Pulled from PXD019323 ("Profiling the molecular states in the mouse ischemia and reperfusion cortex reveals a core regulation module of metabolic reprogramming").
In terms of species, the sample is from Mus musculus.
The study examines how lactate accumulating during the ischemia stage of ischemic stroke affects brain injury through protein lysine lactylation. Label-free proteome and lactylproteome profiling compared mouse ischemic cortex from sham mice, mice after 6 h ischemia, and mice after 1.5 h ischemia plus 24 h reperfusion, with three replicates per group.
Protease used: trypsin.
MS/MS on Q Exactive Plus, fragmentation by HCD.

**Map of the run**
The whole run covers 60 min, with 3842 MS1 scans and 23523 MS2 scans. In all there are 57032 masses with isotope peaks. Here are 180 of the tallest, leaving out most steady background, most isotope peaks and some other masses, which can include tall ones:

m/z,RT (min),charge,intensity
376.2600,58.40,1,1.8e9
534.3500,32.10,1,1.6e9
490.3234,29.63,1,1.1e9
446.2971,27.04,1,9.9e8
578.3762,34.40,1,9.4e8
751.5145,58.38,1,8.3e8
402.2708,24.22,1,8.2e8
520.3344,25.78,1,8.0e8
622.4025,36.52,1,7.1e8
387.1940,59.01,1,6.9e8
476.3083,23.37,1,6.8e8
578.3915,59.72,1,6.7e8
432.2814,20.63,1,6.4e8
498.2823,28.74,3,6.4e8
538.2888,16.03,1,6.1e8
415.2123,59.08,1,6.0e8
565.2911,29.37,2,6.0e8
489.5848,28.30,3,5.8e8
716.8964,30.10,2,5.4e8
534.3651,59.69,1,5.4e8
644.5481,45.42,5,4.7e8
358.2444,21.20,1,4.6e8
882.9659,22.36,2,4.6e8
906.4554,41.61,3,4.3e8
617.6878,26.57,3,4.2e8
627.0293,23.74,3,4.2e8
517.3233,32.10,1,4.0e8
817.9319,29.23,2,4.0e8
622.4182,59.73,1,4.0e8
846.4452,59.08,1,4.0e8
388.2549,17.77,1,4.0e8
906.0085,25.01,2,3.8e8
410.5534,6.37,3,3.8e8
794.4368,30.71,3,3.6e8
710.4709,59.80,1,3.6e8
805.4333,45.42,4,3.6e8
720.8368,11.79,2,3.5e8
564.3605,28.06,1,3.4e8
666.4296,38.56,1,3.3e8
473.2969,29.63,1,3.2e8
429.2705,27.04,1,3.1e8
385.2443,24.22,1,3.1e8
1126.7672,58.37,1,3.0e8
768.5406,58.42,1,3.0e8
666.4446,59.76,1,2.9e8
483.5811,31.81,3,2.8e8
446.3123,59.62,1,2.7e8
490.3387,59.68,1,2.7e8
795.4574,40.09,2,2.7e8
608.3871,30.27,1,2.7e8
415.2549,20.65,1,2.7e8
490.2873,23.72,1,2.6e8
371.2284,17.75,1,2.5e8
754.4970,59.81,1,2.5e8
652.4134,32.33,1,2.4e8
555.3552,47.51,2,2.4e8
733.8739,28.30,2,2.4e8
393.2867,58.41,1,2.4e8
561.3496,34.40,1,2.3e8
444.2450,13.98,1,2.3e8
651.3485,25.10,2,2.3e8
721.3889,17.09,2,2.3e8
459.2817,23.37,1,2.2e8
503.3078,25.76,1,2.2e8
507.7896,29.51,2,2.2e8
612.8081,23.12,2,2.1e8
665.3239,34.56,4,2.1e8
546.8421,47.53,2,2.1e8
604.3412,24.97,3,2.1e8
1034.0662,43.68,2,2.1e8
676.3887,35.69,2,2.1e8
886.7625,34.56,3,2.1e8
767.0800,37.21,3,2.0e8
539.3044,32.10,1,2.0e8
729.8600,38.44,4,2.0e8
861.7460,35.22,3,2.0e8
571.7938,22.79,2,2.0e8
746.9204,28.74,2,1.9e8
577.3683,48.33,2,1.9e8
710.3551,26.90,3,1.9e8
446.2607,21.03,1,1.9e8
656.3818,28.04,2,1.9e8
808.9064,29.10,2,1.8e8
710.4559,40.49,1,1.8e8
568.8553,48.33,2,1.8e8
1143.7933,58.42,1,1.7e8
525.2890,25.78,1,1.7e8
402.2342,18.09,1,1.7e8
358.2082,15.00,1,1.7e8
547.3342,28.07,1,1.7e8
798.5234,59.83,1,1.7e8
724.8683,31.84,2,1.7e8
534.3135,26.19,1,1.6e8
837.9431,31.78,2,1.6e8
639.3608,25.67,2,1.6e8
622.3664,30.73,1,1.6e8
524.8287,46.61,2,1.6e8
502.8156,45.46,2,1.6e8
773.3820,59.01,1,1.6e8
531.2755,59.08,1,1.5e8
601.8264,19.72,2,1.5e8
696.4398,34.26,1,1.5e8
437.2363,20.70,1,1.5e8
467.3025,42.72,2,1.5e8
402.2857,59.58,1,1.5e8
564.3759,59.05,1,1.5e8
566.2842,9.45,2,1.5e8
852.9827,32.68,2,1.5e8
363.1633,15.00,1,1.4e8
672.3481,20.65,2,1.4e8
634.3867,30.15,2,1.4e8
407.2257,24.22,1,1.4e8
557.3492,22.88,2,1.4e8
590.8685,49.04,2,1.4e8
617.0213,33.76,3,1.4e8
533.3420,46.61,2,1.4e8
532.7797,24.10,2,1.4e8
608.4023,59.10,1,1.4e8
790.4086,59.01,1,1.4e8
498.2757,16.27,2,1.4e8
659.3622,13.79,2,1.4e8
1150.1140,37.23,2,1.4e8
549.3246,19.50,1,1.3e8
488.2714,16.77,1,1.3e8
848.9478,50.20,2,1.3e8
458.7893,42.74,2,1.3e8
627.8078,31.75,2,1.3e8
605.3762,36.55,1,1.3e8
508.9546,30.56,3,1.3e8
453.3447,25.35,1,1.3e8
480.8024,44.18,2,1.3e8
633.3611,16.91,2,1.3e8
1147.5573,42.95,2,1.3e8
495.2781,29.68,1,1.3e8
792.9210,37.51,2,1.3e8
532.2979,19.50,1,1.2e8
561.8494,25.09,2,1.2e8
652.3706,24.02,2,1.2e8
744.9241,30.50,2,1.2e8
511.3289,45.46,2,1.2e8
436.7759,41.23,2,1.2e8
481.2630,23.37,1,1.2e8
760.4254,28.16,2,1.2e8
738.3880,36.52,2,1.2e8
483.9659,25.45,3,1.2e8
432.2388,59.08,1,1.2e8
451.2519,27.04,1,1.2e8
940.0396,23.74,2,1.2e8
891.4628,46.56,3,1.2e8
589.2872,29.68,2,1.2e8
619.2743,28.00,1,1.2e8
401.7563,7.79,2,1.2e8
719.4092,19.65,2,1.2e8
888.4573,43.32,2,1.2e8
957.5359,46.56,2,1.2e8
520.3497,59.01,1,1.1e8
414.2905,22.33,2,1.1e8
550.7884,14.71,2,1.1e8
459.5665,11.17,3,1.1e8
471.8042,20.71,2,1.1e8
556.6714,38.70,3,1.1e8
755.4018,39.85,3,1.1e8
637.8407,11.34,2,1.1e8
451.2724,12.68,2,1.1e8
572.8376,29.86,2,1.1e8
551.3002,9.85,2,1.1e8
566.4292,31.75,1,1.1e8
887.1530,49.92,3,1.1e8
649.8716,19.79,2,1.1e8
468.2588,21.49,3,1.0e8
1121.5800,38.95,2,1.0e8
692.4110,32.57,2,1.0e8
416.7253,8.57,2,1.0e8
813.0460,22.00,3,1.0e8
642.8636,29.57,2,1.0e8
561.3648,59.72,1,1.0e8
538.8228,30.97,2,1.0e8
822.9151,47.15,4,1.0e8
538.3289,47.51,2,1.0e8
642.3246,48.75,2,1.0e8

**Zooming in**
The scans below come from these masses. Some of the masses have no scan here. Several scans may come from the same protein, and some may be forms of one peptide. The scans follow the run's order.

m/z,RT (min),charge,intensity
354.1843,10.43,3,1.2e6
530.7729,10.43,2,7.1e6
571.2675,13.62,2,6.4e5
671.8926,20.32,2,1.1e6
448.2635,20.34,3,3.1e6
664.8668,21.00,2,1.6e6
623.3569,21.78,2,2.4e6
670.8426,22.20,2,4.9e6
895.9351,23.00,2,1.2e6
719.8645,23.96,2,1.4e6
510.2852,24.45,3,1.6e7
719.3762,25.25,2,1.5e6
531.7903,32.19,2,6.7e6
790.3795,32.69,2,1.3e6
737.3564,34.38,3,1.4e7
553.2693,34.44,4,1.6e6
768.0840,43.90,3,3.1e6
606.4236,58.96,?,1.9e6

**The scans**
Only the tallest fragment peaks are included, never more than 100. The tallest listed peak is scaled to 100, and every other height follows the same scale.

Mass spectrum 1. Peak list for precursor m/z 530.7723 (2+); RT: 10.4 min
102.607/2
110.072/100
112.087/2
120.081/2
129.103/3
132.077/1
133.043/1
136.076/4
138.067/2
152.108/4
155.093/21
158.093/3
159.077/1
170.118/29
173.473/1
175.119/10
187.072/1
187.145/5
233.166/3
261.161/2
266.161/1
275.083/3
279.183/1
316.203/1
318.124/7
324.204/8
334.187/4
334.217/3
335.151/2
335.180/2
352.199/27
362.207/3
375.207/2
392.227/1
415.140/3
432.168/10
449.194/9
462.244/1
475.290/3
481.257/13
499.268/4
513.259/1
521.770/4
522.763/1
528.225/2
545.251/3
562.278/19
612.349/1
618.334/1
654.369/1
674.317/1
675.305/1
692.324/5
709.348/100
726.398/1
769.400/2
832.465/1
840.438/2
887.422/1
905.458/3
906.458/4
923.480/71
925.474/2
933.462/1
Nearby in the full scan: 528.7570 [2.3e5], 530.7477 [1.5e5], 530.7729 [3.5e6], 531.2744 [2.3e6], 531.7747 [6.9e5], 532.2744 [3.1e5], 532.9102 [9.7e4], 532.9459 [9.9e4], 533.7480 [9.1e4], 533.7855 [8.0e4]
Annotation:
ion	m/z
y(5)	709.348
H immonium	110.072
y(6)	923.480
b(2)	352.199
y(4)	562.278
b(3)-H2O	481.257
y(1)	175.119
y(3)-NH3	432.168
y(3)	449.194
a(2)	324.204
y(2)-NH3	318.124
y(5)-NH3	692.324
parent-H2O++	521.770
b(3)	499.268
b(2)-H2O	334.187
y(6)-NH3	906.458
int K[hydroxyisobutyryl]F	362.207
int NC[Carbamidomethyl]	275.083
y(1)-NH3	158.093
int FI-CO	233.166
int K[hydroxyisobutyryl]FI	475.290
y(4)-NH3	545.251
y(2)	335.151
R-NH3 immonium	112.087
F immonium	120.081
int FI	261.161
b(4)	612.349
b(5)	726.398
y(6)++	462.244
C(cam) immonium	133.043
Assignment: HK[hydroxyisobutyryl]FINC[Carbamidomethyl]R
Probability: 0.90

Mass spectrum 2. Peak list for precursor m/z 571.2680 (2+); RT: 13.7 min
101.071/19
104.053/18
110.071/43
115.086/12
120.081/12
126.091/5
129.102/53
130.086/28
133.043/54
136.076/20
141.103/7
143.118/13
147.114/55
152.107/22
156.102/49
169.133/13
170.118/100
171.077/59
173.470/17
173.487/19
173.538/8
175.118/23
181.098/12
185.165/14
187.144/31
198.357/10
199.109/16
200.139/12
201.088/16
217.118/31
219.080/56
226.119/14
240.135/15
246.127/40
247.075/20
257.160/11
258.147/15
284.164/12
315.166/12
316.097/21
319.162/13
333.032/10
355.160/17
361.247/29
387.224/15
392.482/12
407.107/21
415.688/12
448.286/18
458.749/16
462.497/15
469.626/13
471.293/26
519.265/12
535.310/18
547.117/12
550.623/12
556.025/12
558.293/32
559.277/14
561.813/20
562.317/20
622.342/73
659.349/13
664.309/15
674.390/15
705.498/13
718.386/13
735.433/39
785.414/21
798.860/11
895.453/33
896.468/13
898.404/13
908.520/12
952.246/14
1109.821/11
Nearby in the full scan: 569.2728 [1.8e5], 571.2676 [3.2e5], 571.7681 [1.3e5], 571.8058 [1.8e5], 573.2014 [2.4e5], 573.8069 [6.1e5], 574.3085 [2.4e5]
Annotation:
ion	m/z
y(5)	622.342
a(2)	219.080
y(1)	147.114
C(cam) immonium	133.043
y(1)-H2O	129.102
y(6)	735.433
y(7)	895.453
y(2)	361.247
y(1)-NH3	130.086
b(3)	407.107
b(2)	247.075
y(4)	535.310
M immonium	104.053
Assignment: DMC[Carbamidomethyl]LSSSK[hydroxyisobutyryl]K
Probability: 0.90

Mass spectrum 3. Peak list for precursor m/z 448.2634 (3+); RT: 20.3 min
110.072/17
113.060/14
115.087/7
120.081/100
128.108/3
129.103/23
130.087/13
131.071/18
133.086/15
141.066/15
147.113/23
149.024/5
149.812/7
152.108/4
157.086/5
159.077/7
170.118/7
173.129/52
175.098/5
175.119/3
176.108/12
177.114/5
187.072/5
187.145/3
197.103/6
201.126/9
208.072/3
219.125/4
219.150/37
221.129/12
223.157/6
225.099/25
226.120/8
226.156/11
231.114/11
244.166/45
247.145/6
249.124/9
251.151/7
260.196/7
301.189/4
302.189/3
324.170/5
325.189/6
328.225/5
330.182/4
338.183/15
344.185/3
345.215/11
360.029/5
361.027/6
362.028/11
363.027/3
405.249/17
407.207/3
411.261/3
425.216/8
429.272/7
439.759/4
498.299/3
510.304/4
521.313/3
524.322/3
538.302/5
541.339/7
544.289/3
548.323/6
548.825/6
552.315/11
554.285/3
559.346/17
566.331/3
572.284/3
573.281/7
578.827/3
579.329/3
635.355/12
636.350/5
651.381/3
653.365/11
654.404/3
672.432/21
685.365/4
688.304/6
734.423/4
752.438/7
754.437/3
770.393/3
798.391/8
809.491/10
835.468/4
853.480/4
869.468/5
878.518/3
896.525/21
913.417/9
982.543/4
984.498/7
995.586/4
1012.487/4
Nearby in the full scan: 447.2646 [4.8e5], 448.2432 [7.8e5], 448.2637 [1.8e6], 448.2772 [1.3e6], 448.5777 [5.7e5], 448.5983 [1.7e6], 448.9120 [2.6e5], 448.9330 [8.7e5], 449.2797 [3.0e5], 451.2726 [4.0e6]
Annotation:
ion	m/z
F immonium	120.081
y(2)	244.166
a(2)	219.150
y(1)	147.113
y(1)-H2O	129.103
y(7)	896.525
y(5)	672.432
y(6)++	405.249
y(4)	559.346
H immonium	110.072
int SHI	338.183
y(1)-NH3	130.087
y(3)	345.215
y(2)-H2O	226.156
int SHIK[hydroxyisobutyryl]	552.315
y(6)	809.491
int TVSH	425.216
int IK[hydroxyisobutyryl]T	429.272
y(4)-H2O	541.339
b(2)	247.145
y(9)++	548.825
int VSH	324.170
y(7)-H2O++	439.759
y(8)	995.586
b(3)-H2O	330.182
int HIK[hydroxyisobutyryl]T	566.331
int IK[hydroxyisobutyryl]T-H2O	411.261
y(8)++	498.299
y(7)-H2O	878.518
Assignment: VFTVSHIK[hydroxyisobutyryl]TPK
Probability: 0.90

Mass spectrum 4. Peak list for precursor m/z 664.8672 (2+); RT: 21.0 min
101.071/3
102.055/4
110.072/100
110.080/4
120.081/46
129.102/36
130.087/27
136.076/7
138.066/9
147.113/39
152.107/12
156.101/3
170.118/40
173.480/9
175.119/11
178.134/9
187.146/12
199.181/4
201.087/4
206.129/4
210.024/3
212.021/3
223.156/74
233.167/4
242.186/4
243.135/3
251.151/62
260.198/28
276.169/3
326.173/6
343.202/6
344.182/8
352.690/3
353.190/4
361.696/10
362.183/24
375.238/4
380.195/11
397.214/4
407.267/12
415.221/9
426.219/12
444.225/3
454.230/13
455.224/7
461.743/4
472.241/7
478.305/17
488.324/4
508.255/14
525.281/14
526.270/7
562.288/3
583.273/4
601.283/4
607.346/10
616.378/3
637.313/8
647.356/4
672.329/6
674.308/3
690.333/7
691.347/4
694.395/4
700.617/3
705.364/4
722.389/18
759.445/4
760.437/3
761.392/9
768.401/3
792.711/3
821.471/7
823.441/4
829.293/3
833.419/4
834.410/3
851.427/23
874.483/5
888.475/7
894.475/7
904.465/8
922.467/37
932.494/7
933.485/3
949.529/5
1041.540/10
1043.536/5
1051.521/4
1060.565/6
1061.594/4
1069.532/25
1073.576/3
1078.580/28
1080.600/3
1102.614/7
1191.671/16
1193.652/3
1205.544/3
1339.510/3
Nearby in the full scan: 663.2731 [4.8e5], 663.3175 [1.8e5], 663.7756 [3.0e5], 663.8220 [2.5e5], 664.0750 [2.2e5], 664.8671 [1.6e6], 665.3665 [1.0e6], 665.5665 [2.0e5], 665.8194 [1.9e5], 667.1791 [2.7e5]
Annotation:
ion	m/z
H immonium	110.072
a(2)	223.156
b(2)	251.151
F immonium	120.081
y(1)	147.113
b(7)	922.467
y(1)-H2O	129.102
y(8)	1078.580
y(2)	260.198
y(1)-NH3	130.087
b(8)	1069.532
b(3)-H2O	362.183
b(6)	851.427
b(5)	722.389
y(4)	478.305
y(9)	1191.671
b(4)	508.255
int EQK[hydroxyisobutyryl]-H2O	454.230
y(3)	407.267
b(6)++	426.219
b(3)	380.195
a(8)	1041.540
b(5)++	361.696
y(5)	607.346
int K[hydroxyisobutyryl]EA	415.221
int K[hydroxyisobutyryl]E	344.182
b(7)-H2O	904.465
int EQK[hydroxyisobutyryl]	472.241
y(6)	821.471
a(7)	894.475
b(8)-H2O++	526.270
int K[hydroxyisobutyryl]E-H2O	326.173
y(8)-H2O	1060.565
int QK[hydroxyisobutyryl]	343.202
y(7)	949.529
b(7)++	461.743
a(5)	694.395
b(6)-H2O	833.419
b(5)-NH3	705.364
E immonium	102.055
int EA	201.087
int EQK[hydroxyisobutyryl]E	601.283
b(8)-H2O	1051.521
y(2)-H2O	242.186
b(5)-H2O++	352.690
int LE	243.135
Q immonium	101.071
int K[hydroxyisobutyryl]EAF	562.288
b(6)-NH3	834.410
Assignment: HLEQK[hydroxyisobutyryl]EAFLK
Probability: 0.90

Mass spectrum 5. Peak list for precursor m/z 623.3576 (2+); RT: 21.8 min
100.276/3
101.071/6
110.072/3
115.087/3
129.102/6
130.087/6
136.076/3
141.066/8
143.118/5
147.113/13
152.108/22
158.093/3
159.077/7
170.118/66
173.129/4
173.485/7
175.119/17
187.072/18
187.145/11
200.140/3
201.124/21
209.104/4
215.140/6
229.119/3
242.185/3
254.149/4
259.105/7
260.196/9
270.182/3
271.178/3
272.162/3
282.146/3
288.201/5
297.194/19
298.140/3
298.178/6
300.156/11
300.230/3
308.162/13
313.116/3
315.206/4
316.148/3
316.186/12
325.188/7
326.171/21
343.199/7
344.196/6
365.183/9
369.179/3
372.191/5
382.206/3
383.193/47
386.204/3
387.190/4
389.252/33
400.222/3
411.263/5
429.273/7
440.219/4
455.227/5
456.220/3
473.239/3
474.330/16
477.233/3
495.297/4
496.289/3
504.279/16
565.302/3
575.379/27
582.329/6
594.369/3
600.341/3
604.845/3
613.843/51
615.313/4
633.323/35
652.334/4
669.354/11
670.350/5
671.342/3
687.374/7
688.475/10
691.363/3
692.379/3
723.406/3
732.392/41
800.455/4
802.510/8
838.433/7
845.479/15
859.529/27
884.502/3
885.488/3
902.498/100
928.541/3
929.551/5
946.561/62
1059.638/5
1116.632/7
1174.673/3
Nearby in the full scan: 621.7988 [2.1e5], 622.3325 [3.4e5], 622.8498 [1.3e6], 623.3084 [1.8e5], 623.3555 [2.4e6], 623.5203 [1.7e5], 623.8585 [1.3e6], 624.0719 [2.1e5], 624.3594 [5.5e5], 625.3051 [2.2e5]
Annotation:
ion	m/z
y(8)	946.561
y(4)	575.379
y(7)	859.529
b(2)	187.072
y(3)	474.330
y(1)	147.113
b(3)	300.156
y(2)	260.196
y(6)	802.510
int SGN	259.105
a(2)	159.077
int ITK[hydroxyisobutyryl]	429.273
y(1)-H2O	129.102
y(1)-NH3	130.087
int ISGN	372.191
y(9)	1059.638
int ITK[hydroxyisobutyryl]-H2O	411.263
b(4)	387.190
b(3)-H2O	282.146
b(4)-H2O	369.179
int GNIT	386.204
b(7)	671.342
y(10)	1174.673
a(3)	272.162
Assignment: ADISGNITK[hydroxyisobutyryl]IK
Probability: 0.90

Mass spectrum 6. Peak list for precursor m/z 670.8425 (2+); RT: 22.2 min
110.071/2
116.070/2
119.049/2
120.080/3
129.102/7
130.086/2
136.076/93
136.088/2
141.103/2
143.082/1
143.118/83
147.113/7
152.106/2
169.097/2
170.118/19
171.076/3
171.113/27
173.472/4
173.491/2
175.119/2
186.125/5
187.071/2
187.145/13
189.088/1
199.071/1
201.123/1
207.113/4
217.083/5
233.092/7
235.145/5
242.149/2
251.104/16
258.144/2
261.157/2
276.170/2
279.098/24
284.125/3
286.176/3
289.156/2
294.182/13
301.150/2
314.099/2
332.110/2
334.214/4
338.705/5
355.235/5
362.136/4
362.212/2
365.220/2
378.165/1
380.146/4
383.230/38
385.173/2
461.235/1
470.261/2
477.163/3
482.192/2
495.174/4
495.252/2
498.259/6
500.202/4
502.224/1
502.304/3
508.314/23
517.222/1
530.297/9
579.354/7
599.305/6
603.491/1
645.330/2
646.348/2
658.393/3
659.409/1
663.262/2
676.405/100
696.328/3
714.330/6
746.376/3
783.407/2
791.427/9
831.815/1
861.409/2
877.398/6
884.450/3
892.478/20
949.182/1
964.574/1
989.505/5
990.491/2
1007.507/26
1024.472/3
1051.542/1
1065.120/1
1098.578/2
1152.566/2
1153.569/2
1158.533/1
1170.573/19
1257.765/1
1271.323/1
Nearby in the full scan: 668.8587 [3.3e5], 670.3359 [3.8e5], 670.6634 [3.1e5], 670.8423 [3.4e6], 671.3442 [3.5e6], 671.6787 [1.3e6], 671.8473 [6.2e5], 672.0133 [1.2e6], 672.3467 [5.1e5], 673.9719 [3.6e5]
Annotation:
ion	m/z
y(5)	676.405
Y immonium	136.076
a(2)	143.118
int PAK[hydroxyisobutyryl]	383.230
b(2)	171.113
y(8)	1007.507
int YD	279.098
y(3)	508.314
y(7)	892.478
y(9)	1170.573
int YD-CO	251.104
y(2)	294.182
y(6)	791.427
int PAK[hydroxyisobutyryl]F	530.297
y(1)	147.113
y(1)-H2O	129.102
y(4)	579.354
int DPAK[hydroxyisobutyryl]	498.259
y(8)-H2O	989.505
int DT	217.083
y(5)++	338.705
int YDTD	495.174
int YDT	380.146
int YDT-H2O	362.136
int DPA	284.125
F immonium	120.080
int AK[hydroxyisobutyryl]	286.176
y(1)-NH3	130.086
y(9)-H2O iso1	1153.569
int DTD	332.110
int PA	169.097
y(9)-H2O	1152.566
int DTD-H2O	314.099
int PA-CO	141.103
y(8)-H2O++	495.252
int TDPA	385.173
y(2)-H2O	276.170
int DT-CO	189.088
int DT-H2O	199.071
int VYD	378.165
Assignment: AVYDTDPAK[hydroxyisobutyryl]FK
Probability: 0.90

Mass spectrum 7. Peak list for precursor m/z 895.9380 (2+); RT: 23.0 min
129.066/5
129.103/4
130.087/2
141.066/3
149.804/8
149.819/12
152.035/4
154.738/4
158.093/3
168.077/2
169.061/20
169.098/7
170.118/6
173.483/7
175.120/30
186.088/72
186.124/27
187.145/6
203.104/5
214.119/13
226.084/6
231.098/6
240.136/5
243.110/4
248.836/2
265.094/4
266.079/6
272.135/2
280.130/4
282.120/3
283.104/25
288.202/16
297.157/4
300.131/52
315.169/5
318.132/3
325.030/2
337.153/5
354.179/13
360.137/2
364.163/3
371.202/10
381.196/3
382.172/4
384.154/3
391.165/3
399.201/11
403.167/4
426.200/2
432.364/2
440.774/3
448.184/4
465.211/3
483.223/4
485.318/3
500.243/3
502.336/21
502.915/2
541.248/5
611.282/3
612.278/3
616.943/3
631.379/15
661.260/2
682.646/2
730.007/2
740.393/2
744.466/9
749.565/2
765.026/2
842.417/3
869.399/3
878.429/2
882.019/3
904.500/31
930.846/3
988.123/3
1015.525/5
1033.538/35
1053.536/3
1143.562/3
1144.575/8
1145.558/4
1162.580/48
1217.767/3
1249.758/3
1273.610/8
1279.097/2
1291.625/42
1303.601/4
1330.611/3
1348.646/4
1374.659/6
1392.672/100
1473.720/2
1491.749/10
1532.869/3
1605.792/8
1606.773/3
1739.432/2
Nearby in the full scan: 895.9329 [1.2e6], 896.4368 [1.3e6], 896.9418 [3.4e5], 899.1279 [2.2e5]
Annotation:
ion	m/z
y(10)	1392.672
b(2)	186.088
b(3)	300.131
y(8)	1162.580
y(9)	1291.625
y(7)	1033.538
y(6)	904.500
y(1)	175.120
int NV-CO	186.124
b(3)-NH3	283.104
y(3)	502.336
b(2)-NH3	169.061
y(2)	288.202
y(4)	631.379
int NV	214.119
b(4)	399.201
y(11)	1491.749
a(4)	371.202
y(5)	744.466
y(9)-H2O	1273.610
y(12)	1605.792
y(8)-H2O	1144.575
y(10)-H2O	1374.659
int TE	231.098
int NVT	315.169
y(7)-H2O	1015.525
int TE-CO	203.104
int EC[Carbamidomethyl]L	403.167
int NVT-H2O	297.157
int QN	243.110
b(4)-NH3	382.172
b(5)-NH3	483.223
y(8)-NH3	1145.558
a(2)	158.093
b(6)-H2O	611.282
b(3)-H2O	282.120
b(5)	500.243
y(11)-H2O	1473.720
a(3)	272.135
b(2)-H2O	168.077
Assignment: GQNVTEEEC[Carbamidomethyl]LEK[hydroxyisobutyryl]IR
Probability: 0.90

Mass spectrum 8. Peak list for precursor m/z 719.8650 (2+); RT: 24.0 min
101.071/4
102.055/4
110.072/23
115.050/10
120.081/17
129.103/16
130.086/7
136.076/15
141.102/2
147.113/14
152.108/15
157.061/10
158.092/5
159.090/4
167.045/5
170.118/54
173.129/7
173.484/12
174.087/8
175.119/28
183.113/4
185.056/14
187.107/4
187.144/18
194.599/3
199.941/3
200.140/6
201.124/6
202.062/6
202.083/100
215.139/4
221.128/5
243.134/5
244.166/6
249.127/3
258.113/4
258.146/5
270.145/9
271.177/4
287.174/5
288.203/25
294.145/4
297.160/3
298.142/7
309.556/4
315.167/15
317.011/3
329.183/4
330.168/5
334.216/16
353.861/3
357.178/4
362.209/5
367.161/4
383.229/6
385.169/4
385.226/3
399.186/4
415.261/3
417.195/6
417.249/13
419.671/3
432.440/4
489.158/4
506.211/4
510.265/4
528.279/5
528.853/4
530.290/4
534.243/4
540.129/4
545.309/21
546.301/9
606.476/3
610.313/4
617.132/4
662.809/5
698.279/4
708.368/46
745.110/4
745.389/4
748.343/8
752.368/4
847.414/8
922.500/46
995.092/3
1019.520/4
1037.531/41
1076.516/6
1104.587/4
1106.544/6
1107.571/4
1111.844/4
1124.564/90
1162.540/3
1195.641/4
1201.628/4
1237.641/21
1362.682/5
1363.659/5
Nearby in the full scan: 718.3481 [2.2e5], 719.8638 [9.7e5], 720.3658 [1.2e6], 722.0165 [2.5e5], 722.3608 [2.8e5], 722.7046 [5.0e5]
Annotation:
ion	m/z
b(2)	202.083
y(8)	1124.564
y(5)	708.368
y(6)	922.500
y(7)	1037.531
y(1)	175.119
y(2)	288.203
y(4)	545.309
y(9)	1237.641
Y immonium	136.076
b(3)	315.167
b(2)-NH3	185.056
y(3)	417.249
a(2)	174.087
int LS-CO	173.129
b(3)-NH3	298.142
int LS	201.124
y(8)-H2O	1106.544
y(1)-NH3	158.092
int DK[hydroxyisobutyryl]	330.168
int EL	243.134
y(4)-NH3	528.279
a(3)	287.174
b(6)-H2O++	357.178
y(7)-H2O++	510.265
y(7)-H2O	1019.520
int LS-H2O	183.113
Q immonium	101.071
y(2)-NH3	271.177
y(9)-H2O++	610.313
E immonium	102.055
b(4)-NH3	385.169
int EL-CO	215.139
b(3)-H2O	297.160
Assignment: SNLSDK[hydroxyisobutyryl]YQELR
Probability: 0.90

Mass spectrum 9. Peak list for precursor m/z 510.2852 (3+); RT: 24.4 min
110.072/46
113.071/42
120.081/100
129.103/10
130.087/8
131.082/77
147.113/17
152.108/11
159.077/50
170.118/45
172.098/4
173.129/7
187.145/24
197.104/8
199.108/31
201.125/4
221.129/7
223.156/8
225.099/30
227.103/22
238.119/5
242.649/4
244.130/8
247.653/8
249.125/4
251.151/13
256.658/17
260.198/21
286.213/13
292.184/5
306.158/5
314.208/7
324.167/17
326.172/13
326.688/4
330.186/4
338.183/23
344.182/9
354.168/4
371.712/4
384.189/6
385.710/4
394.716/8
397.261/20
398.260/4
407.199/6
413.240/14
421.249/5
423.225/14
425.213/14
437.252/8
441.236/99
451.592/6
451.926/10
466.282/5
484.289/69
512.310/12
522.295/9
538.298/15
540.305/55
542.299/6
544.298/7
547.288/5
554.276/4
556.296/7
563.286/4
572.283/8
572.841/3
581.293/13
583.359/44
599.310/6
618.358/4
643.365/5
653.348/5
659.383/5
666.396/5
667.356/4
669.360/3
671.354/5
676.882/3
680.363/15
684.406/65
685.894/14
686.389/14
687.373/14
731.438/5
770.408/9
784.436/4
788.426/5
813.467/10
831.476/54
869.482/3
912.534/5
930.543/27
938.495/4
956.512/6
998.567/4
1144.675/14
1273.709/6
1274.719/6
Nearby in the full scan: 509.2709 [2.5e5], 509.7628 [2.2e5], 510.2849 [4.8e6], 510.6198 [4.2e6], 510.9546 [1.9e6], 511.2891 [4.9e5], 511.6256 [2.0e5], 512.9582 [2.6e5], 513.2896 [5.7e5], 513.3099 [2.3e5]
Annotation:
ion	m/z
F immonium	120.081
int PEK[hydroxyisobutyryl]	441.236
a(2)	131.082
y(4)	484.289
y(6)	684.406
int PEK[hydroxyisobutyryl]V	540.305
y(7)	831.476
b(2)	159.077
H immonium	110.072
y(5)	583.359
int TP	199.108
int SH	225.099
y(8)	930.543
int SHI	338.183
int PE	227.103
y(2)	260.198
y(3)	397.261
int VSH	324.167
y(1)	147.113
b(6)-H2O	680.363
y(9)	1144.675
int PEK[hydroxyisobutyryl]VF	687.373
int TVSH	425.213
b(7)++	423.225
y(11)++ iso1	686.389
y(11)++	685.894
int K[hydroxyisobutyryl]V-CO	286.213
b(5)-H2O	581.293
int EK[hydroxyisobutyryl]-H2O	326.172
int HI	251.151
y(7)-H2O	813.467
y(1)-H2O	129.103
int EK[hydroxyisobutyryl]	344.182
int VSHI	437.252
y(1)-NH3	130.087
int SH-CO	197.104
int HI-CO	223.156
int TV-CO	173.129
int K[hydroxyisobutyryl]V	314.208
int FT-CO	221.129
b(5)	599.310
y(10) iso1	1274.719
y(10)	1273.709
int VSH-H2O	306.158
y(6)-H2O	666.396
y(5)++	292.184
int PEK[hydroxyisobutyryl]VFT	788.426
y(4)-H2O	466.282
y(8)-H2O	912.534
b(3)-H2O	238.119
int TV	201.125
y(4)++	242.649
int FT	249.125
y(9)++	572.841
y(11)-H2O++	676.882
Assignment: GTPEK[hydroxyisobutyryl]VFTVSHIK
Probability: 0.90

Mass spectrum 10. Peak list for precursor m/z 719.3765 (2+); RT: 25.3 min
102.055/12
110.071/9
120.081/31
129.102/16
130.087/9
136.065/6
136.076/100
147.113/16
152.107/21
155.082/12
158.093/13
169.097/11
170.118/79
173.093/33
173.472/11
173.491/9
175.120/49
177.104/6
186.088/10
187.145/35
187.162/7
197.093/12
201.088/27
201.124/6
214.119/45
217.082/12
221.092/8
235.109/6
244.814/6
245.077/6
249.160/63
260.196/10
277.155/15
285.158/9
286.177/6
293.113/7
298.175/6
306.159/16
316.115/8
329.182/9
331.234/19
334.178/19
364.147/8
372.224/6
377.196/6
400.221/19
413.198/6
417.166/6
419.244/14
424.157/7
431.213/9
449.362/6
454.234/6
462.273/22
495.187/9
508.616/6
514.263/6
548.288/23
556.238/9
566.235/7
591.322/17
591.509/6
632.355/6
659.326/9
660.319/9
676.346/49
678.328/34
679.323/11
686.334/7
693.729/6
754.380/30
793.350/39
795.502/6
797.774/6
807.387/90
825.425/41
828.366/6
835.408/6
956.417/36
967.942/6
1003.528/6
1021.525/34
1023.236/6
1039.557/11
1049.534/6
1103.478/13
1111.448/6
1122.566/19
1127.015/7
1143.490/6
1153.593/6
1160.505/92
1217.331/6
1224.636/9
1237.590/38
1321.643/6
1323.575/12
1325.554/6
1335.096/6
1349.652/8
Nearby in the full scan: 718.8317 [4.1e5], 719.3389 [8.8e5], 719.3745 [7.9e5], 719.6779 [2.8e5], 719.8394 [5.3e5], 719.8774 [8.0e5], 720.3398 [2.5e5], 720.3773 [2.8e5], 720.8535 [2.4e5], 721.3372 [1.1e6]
Annotation:
ion	m/z
Y immonium	136.076
b(2)	214.119
y(7)	825.425
y(8)-H2O	1021.525
y(6)	754.380
y(4)	462.273
int ANK[hydroxyisobutyryl]	400.221
y(3)	331.234
b(6)-NH3++	334.178
y(5)	591.322
y(1)-H2O	129.102
y(1)	147.113
b(2)-NH3	197.093
E immonium	102.055
y(8)	1039.557
y(2)	260.196
y(10)	1224.636
y(1)-NH3	130.087
b(3)	285.158
int YEM	424.157
y(11)-NH3	1321.643
int NANK[hydroxyisobutyryl]	514.263
y(9)	1153.593
Assignment: VNANK[hydroxyisobutyryl]AYEMALK
Probability: 0.90

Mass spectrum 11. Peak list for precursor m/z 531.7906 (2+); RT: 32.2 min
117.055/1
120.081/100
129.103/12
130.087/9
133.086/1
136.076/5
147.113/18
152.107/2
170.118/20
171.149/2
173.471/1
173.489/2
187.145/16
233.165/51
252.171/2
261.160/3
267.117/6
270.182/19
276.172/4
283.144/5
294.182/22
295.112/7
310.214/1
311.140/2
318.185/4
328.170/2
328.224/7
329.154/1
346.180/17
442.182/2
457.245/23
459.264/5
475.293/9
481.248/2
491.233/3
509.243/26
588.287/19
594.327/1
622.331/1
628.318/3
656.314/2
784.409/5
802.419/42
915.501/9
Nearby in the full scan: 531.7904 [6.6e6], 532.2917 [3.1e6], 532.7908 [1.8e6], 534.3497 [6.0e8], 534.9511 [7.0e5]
Annotation:
ion	m/z
F immonium	120.081
a(2)	233.165
y(5)	802.419
int K[hydroxyisobutyryl]MY	509.243
y(3)	457.245
y(2)	294.182
y(4)	588.287
y(1)	147.113
int K[hydroxyisobutyryl]M	346.180
y(1)-H2O	129.103
b(3)	475.293
y(6)	915.501
y(1)-NH3	130.087
int MY	295.112
int IK[hydroxyisobutyryl]	328.224
int MY-CO	267.117
int YF-CO	283.144
int IK[hydroxyisobutyryl]M	459.264
Y immonium	136.076
int K[hydroxyisobutyryl]M-CO	318.185
y(2)-H2O	276.172
b(2)	261.160
int MYF	442.182
int YF	311.140
int K[hydroxyisobutyryl]MYF	656.314
int IK[hydroxyisobutyryl]MY	622.331
Assignment: FIK[hydroxyisobutyryl]MYFK
Probability: 0.90

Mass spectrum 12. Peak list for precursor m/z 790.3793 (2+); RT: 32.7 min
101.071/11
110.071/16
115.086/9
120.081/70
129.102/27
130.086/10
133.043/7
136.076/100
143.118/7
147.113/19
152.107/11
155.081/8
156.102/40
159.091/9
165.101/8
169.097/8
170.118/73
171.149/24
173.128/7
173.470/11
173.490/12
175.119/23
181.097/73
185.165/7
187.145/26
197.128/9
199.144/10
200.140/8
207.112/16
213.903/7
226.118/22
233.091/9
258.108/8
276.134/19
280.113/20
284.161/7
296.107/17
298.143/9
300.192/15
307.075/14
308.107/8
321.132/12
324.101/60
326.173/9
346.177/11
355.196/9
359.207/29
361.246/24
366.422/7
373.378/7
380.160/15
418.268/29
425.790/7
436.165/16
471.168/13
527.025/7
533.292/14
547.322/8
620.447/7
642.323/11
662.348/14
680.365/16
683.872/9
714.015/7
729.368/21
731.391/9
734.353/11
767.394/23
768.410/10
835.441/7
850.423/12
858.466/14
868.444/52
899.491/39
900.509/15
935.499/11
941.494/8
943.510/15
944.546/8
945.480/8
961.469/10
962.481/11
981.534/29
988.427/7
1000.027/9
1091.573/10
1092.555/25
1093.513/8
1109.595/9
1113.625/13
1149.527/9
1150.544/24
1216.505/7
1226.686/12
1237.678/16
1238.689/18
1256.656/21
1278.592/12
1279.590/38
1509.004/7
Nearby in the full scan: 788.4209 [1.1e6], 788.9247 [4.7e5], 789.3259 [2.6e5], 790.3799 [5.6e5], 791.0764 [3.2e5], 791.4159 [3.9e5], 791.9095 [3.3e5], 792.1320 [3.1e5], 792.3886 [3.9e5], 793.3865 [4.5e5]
Annotation:
ion	m/z
Y immonium	136.076
F immonium	120.081
b(2)	324.101
y(7)	868.444
y(3)	418.268
y(8)	981.534
y(1)-H2O	129.102
y(9)-NH3	1092.555
y(2)	361.246
y(6)	767.394
y(10)	1256.656
y(1)	147.113
a(2)	296.107
y(5)	680.365
int C[Carbamidomethyl]FQ	436.165
y(4)	533.292
y(5)-H2O	662.348
b(3)	471.168
y(7)-H2O	850.423
Q immonium	101.071
y(9)-H2O	1091.573
y(1)-NH3	130.086
y(9)	1109.595
C(cam) immonium	133.043
Assignment: YC[Carbamidomethyl]FQITSFDGK[hydroxyisobutyryl]K
Probability: 0.90

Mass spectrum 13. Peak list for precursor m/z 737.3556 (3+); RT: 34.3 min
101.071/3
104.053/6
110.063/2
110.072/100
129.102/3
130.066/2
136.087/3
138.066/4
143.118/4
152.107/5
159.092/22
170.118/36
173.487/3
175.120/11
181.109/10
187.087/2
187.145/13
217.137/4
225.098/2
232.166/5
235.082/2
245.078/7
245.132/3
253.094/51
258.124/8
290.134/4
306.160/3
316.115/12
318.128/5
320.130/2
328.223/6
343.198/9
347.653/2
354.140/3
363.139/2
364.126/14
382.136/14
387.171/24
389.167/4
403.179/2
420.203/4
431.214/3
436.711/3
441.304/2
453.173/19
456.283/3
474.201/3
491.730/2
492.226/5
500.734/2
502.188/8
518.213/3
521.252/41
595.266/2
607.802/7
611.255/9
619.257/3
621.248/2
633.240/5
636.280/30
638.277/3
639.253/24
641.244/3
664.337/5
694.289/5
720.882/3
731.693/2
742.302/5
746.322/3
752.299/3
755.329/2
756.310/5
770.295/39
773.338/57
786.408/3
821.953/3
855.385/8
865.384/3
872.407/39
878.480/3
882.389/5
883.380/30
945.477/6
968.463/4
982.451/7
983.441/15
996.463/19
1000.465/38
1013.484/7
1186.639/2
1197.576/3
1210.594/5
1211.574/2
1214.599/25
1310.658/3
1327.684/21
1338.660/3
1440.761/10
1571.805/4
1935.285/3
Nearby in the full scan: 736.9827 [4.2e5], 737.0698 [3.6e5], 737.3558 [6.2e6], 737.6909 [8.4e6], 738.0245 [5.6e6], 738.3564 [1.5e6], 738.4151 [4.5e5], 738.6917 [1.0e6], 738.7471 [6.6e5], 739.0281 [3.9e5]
Annotation:
ion	m/z
H immonium	110.072
y(6)	773.338
b(2)	253.094
y(4)	521.252
y(7)	872.407
b(6)	770.295
y(8)	1000.465
b(7)	883.380
y(5)	636.280
y(9)	1214.599
y(6)++	387.171
b(5)	639.253
W immonium	159.092
y(10)	1327.684
b(4)	453.173
b(8)	996.463
y(8)-NH3	983.441
b(3)-H2O	364.126
b(3)	382.136
int DEA	316.115
y(1)	175.120
y(11)	1440.761
int K[hydroxyisobutyryl]Q	343.198
a(5)	611.255
y(7)-NH3	855.385
int AW	258.124
y(9)++	607.802
int DE	245.078
y(8)-H2O	982.451
int LK[hydroxyisobutyryl]	328.223
M immonium	104.053
y(6)-NH3	756.310
int WM	318.128
a(6)	742.302
y(8)-NH3++	492.226
b(9)	1210.594
int AWM	389.167
y(3)	420.203
int MI-CO	217.137
a(8)	968.463
int WM-CO	290.134
y(12)	1571.805
y(12)++	786.408
int MI	245.132
y(10)-NH3	1310.658
int WMI	431.214
Q immonium	101.071
y(11)++	720.882
b(10)	1338.660
int LK[hydroxyisobutyryl]Q	456.283
y(9)-NH3	1197.576
y(7)++	436.711
y(5)-NH3	619.257
a(3)	354.140
y(2)	306.160
a(2)	225.098
y(3)-NH3	403.179
y(8)-H2O++	491.730
b(5)-H2O	621.248
y(6)-H2O	755.329
b(5)++	320.130
b(2)-H2O	235.082
y(8)++	500.734
Assignment: HDEAWMILK[hydroxyisobutyryl]QVHDTNMR
Probability: 0.90

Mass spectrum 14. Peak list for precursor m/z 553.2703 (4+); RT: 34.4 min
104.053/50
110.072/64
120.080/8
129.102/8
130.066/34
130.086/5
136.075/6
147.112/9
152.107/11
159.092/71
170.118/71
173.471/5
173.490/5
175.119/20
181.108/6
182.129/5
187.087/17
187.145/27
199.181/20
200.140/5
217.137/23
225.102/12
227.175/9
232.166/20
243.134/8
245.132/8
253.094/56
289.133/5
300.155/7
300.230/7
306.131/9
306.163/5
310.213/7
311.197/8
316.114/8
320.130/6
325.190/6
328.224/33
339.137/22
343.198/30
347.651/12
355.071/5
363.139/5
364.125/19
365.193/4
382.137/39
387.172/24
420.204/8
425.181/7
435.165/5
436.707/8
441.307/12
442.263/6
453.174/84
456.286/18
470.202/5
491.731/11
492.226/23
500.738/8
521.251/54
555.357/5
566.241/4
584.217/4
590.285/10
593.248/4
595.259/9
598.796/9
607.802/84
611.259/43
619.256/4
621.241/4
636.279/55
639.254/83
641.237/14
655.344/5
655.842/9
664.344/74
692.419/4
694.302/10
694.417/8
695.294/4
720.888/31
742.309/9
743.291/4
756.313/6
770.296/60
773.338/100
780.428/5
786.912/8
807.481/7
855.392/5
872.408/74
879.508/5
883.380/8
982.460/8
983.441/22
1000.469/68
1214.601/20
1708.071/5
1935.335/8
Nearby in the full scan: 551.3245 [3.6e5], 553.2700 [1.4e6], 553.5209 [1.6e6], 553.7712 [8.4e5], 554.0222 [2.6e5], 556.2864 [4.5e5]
Same neutral mass as scan 13, at another charge and at about the same time. The peaks in common include that scan's y(6)++, y(7), y(7)++, y(8), y(8)++, y(9), y(9)++ and y(11)++.
Annotation:
ion	m/z
y(6)	773.338
b(4)	453.174
y(9)++	607.802
b(5)	639.254
y(10)++	664.344
y(7)	872.408
W immonium	159.092
y(8)	1000.469
H immonium	110.072
b(6)	770.296
b(2)	253.094
y(5)	636.279
y(4)	521.251
M immonium	104.053
a(5)	611.259
b(3)	382.137
int LK[hydroxyisobutyryl]	328.224
y(11)++	720.888
int K[hydroxyisobutyryl]Q	343.198
y(6)++	387.172
y(8)-NH3++	492.226
int MI-CO	217.137
y(8)-NH3	983.441
y(1)	175.119
int IL-CO	199.181
y(9)	1214.601
b(3)-H2O	364.125
int LK[hydroxyisobutyryl]Q	456.286
a(2)	225.102
int ILK[hydroxyisobutyryl]	441.307
y(8)-H2O++	491.731
y(9)-H2O++	598.796
int IL	227.175
y(8)++	500.738
int DEA	316.114
int MI	245.132
b(7)	883.380
y(7)++	436.707
y(8)-H2O	982.460
y(3)	420.204
int LK[hydroxyisobutyryl]-CO	300.230
a(4)	425.181
b(5)++	320.130
y(6)-NH3	756.313
y(10)-H2O++	655.344
b(4)-H2O	435.165
y(2)-NH3	289.133
y(2)	306.163
y(5)-NH3	619.256
b(5)-H2O	621.241
int QVH	365.193
Assignment: HDEAWMILK[hydroxyisobutyryl]QVHDTNMR
Probability: 0.90

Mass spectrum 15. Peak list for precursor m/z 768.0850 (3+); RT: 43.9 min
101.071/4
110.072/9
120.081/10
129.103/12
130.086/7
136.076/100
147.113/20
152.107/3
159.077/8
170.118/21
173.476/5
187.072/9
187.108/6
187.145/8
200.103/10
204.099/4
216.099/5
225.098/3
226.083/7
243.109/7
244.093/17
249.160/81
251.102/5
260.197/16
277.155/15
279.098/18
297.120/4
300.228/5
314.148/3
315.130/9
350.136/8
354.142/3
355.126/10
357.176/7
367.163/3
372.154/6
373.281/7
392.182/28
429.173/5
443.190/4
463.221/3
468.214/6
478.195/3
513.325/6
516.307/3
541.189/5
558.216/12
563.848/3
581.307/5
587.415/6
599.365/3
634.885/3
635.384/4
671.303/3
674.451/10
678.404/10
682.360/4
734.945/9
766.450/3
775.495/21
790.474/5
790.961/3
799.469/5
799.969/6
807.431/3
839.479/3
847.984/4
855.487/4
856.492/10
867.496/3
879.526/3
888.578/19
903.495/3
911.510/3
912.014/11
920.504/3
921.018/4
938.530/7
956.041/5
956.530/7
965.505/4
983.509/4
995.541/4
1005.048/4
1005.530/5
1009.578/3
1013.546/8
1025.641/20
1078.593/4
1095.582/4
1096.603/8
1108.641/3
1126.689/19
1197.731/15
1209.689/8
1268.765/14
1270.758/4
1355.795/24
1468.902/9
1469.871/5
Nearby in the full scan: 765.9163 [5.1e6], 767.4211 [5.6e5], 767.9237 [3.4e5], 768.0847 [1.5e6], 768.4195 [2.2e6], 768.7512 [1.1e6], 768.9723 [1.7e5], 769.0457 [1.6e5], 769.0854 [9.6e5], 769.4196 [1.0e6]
Annotation:
ion	m/z
Y immonium	136.076
a(2)	249.160
b(3)	392.182
y(12)	1355.795
y(6)	775.495
y(8)	1025.641
y(1)	147.113
y(9)	1126.689
y(7)	888.578
int YD	279.098
int NE	244.093
y(2)	260.197
b(2)	277.155
y(10)	1197.731
y(11)	1268.765
y(1)-H2O	129.103
y(16)-NH3++	912.014
y(15)++	856.492
int AQ	200.103
y(5)	674.451
y(12)++	678.404
int DA	187.072
int DAQ	315.130
y(13)	1468.902
H immonium	110.072
y(13)++	734.945
y(3)++	187.145
int SA	159.077
y(18)++	1013.546
int YDA	350.136
y(1)-NH3	130.086
int QN	243.109
y(3)	373.281
int NE-H2O	226.083
int NEL	357.176
y(14)++ iso1	799.969
int QNE	372.154
y(8)++	513.325
y(4)	587.415
int DAQN	429.173
int YD-CO	251.102
int NE-CO	216.099
y(14)++	799.469
y(17)++	956.041
Q immonium	101.071
int AQNE	443.190
y(15)-NH3++	847.984
y(11)++ iso1	635.384
y(18)-NH3++	1005.048
int YDAQ	478.195
y(10)++	599.365
int LTSK[hydroxyisobutyryl]	516.307
b(4)	463.221
int QNE-H2O	354.142
int AQN	314.148
y(14)-NH3++	790.961
y(11)++	634.885
y(9)++	563.848
y(16)++	920.504
y(16)-H2O++	911.510
Assignment: IYDAQNELSAATHLTSK[hydroxyisobutyryl]LLK
Probability: 0.90

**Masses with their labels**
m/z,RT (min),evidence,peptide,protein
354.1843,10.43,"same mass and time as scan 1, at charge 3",HK[hydroxyisobutyryl]FINC[Carbamidomethyl]R,Sv2b
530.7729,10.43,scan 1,HK[hydroxyisobutyryl]FINC[Carbamidomethyl]R,Sv2b
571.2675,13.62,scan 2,DMC[Carbamidomethyl]LSSSK[hydroxyisobutyryl]K,Sv2b
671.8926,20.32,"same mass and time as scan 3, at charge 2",VFTVSHIK[hydroxyisobutyryl]TPK,Sv2b
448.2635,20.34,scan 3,VFTVSHIK[hydroxyisobutyryl]TPK,Sv2b
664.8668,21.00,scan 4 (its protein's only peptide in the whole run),HLEQK[hydroxyisobutyryl]EAFLK,Kalrn (or a close relative) (rests on one peptide)
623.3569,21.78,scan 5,ADISGNITK[hydroxyisobutyryl]IK,Gltp
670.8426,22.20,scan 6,AVYDTDPAK[hydroxyisobutyryl]FK,Gltp
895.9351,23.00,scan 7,GQNVTEEEC[Carbamidomethyl]LEK[hydroxyisobutyryl]IR,Gltp
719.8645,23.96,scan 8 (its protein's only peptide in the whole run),SNLSDK[hydroxyisobutyryl]YQELR,Vps37c (rests on one peptide)
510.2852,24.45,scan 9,GTPEK[hydroxyisobutyryl]VFTVSHIK,Sv2b
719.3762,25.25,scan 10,VNANK[hydroxyisobutyryl]AYEMALK,Gltp
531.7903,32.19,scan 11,FIK[hydroxyisobutyryl]MYFK,Sv2b
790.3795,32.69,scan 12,YC[Carbamidomethyl]FQITSFDGK[hydroxyisobutyryl]K,Appl1
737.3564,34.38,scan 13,HDEAWMILK[hydroxyisobutyryl]QVHDTNMR,Sv2b
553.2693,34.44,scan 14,HDEAWMILK[hydroxyisobutyryl]QVHDTNMR,Sv2b
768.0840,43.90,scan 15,IYDAQNELSAATHLTSK[hydroxyisobutyryl]LLK,Appl1
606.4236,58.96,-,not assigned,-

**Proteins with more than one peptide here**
- Scans 1, 2, 3, 9, 11, 13 and 14: 6 peptides of Synaptic vesicle glycoprotein 2B (Sv2b, Q8BG39). These scans cover residues 139-147, 310-326, 329-344, 459-465 and 507-513 of its 683 residues.
- Scans 5, 6, 7 and 10: 4 peptides of Glycolipid transfer protein (Gltp, Q9JL62). These scans cover residues 47-68, 126-137 and 168-181 of its 209 residues.
- Scans 12 and 15: 2 peptides of DCC-interacting protein 13-alpha (Appl1, Q8K3H0). These scans cover residues 47-66 and 340-351 of its 707 residues.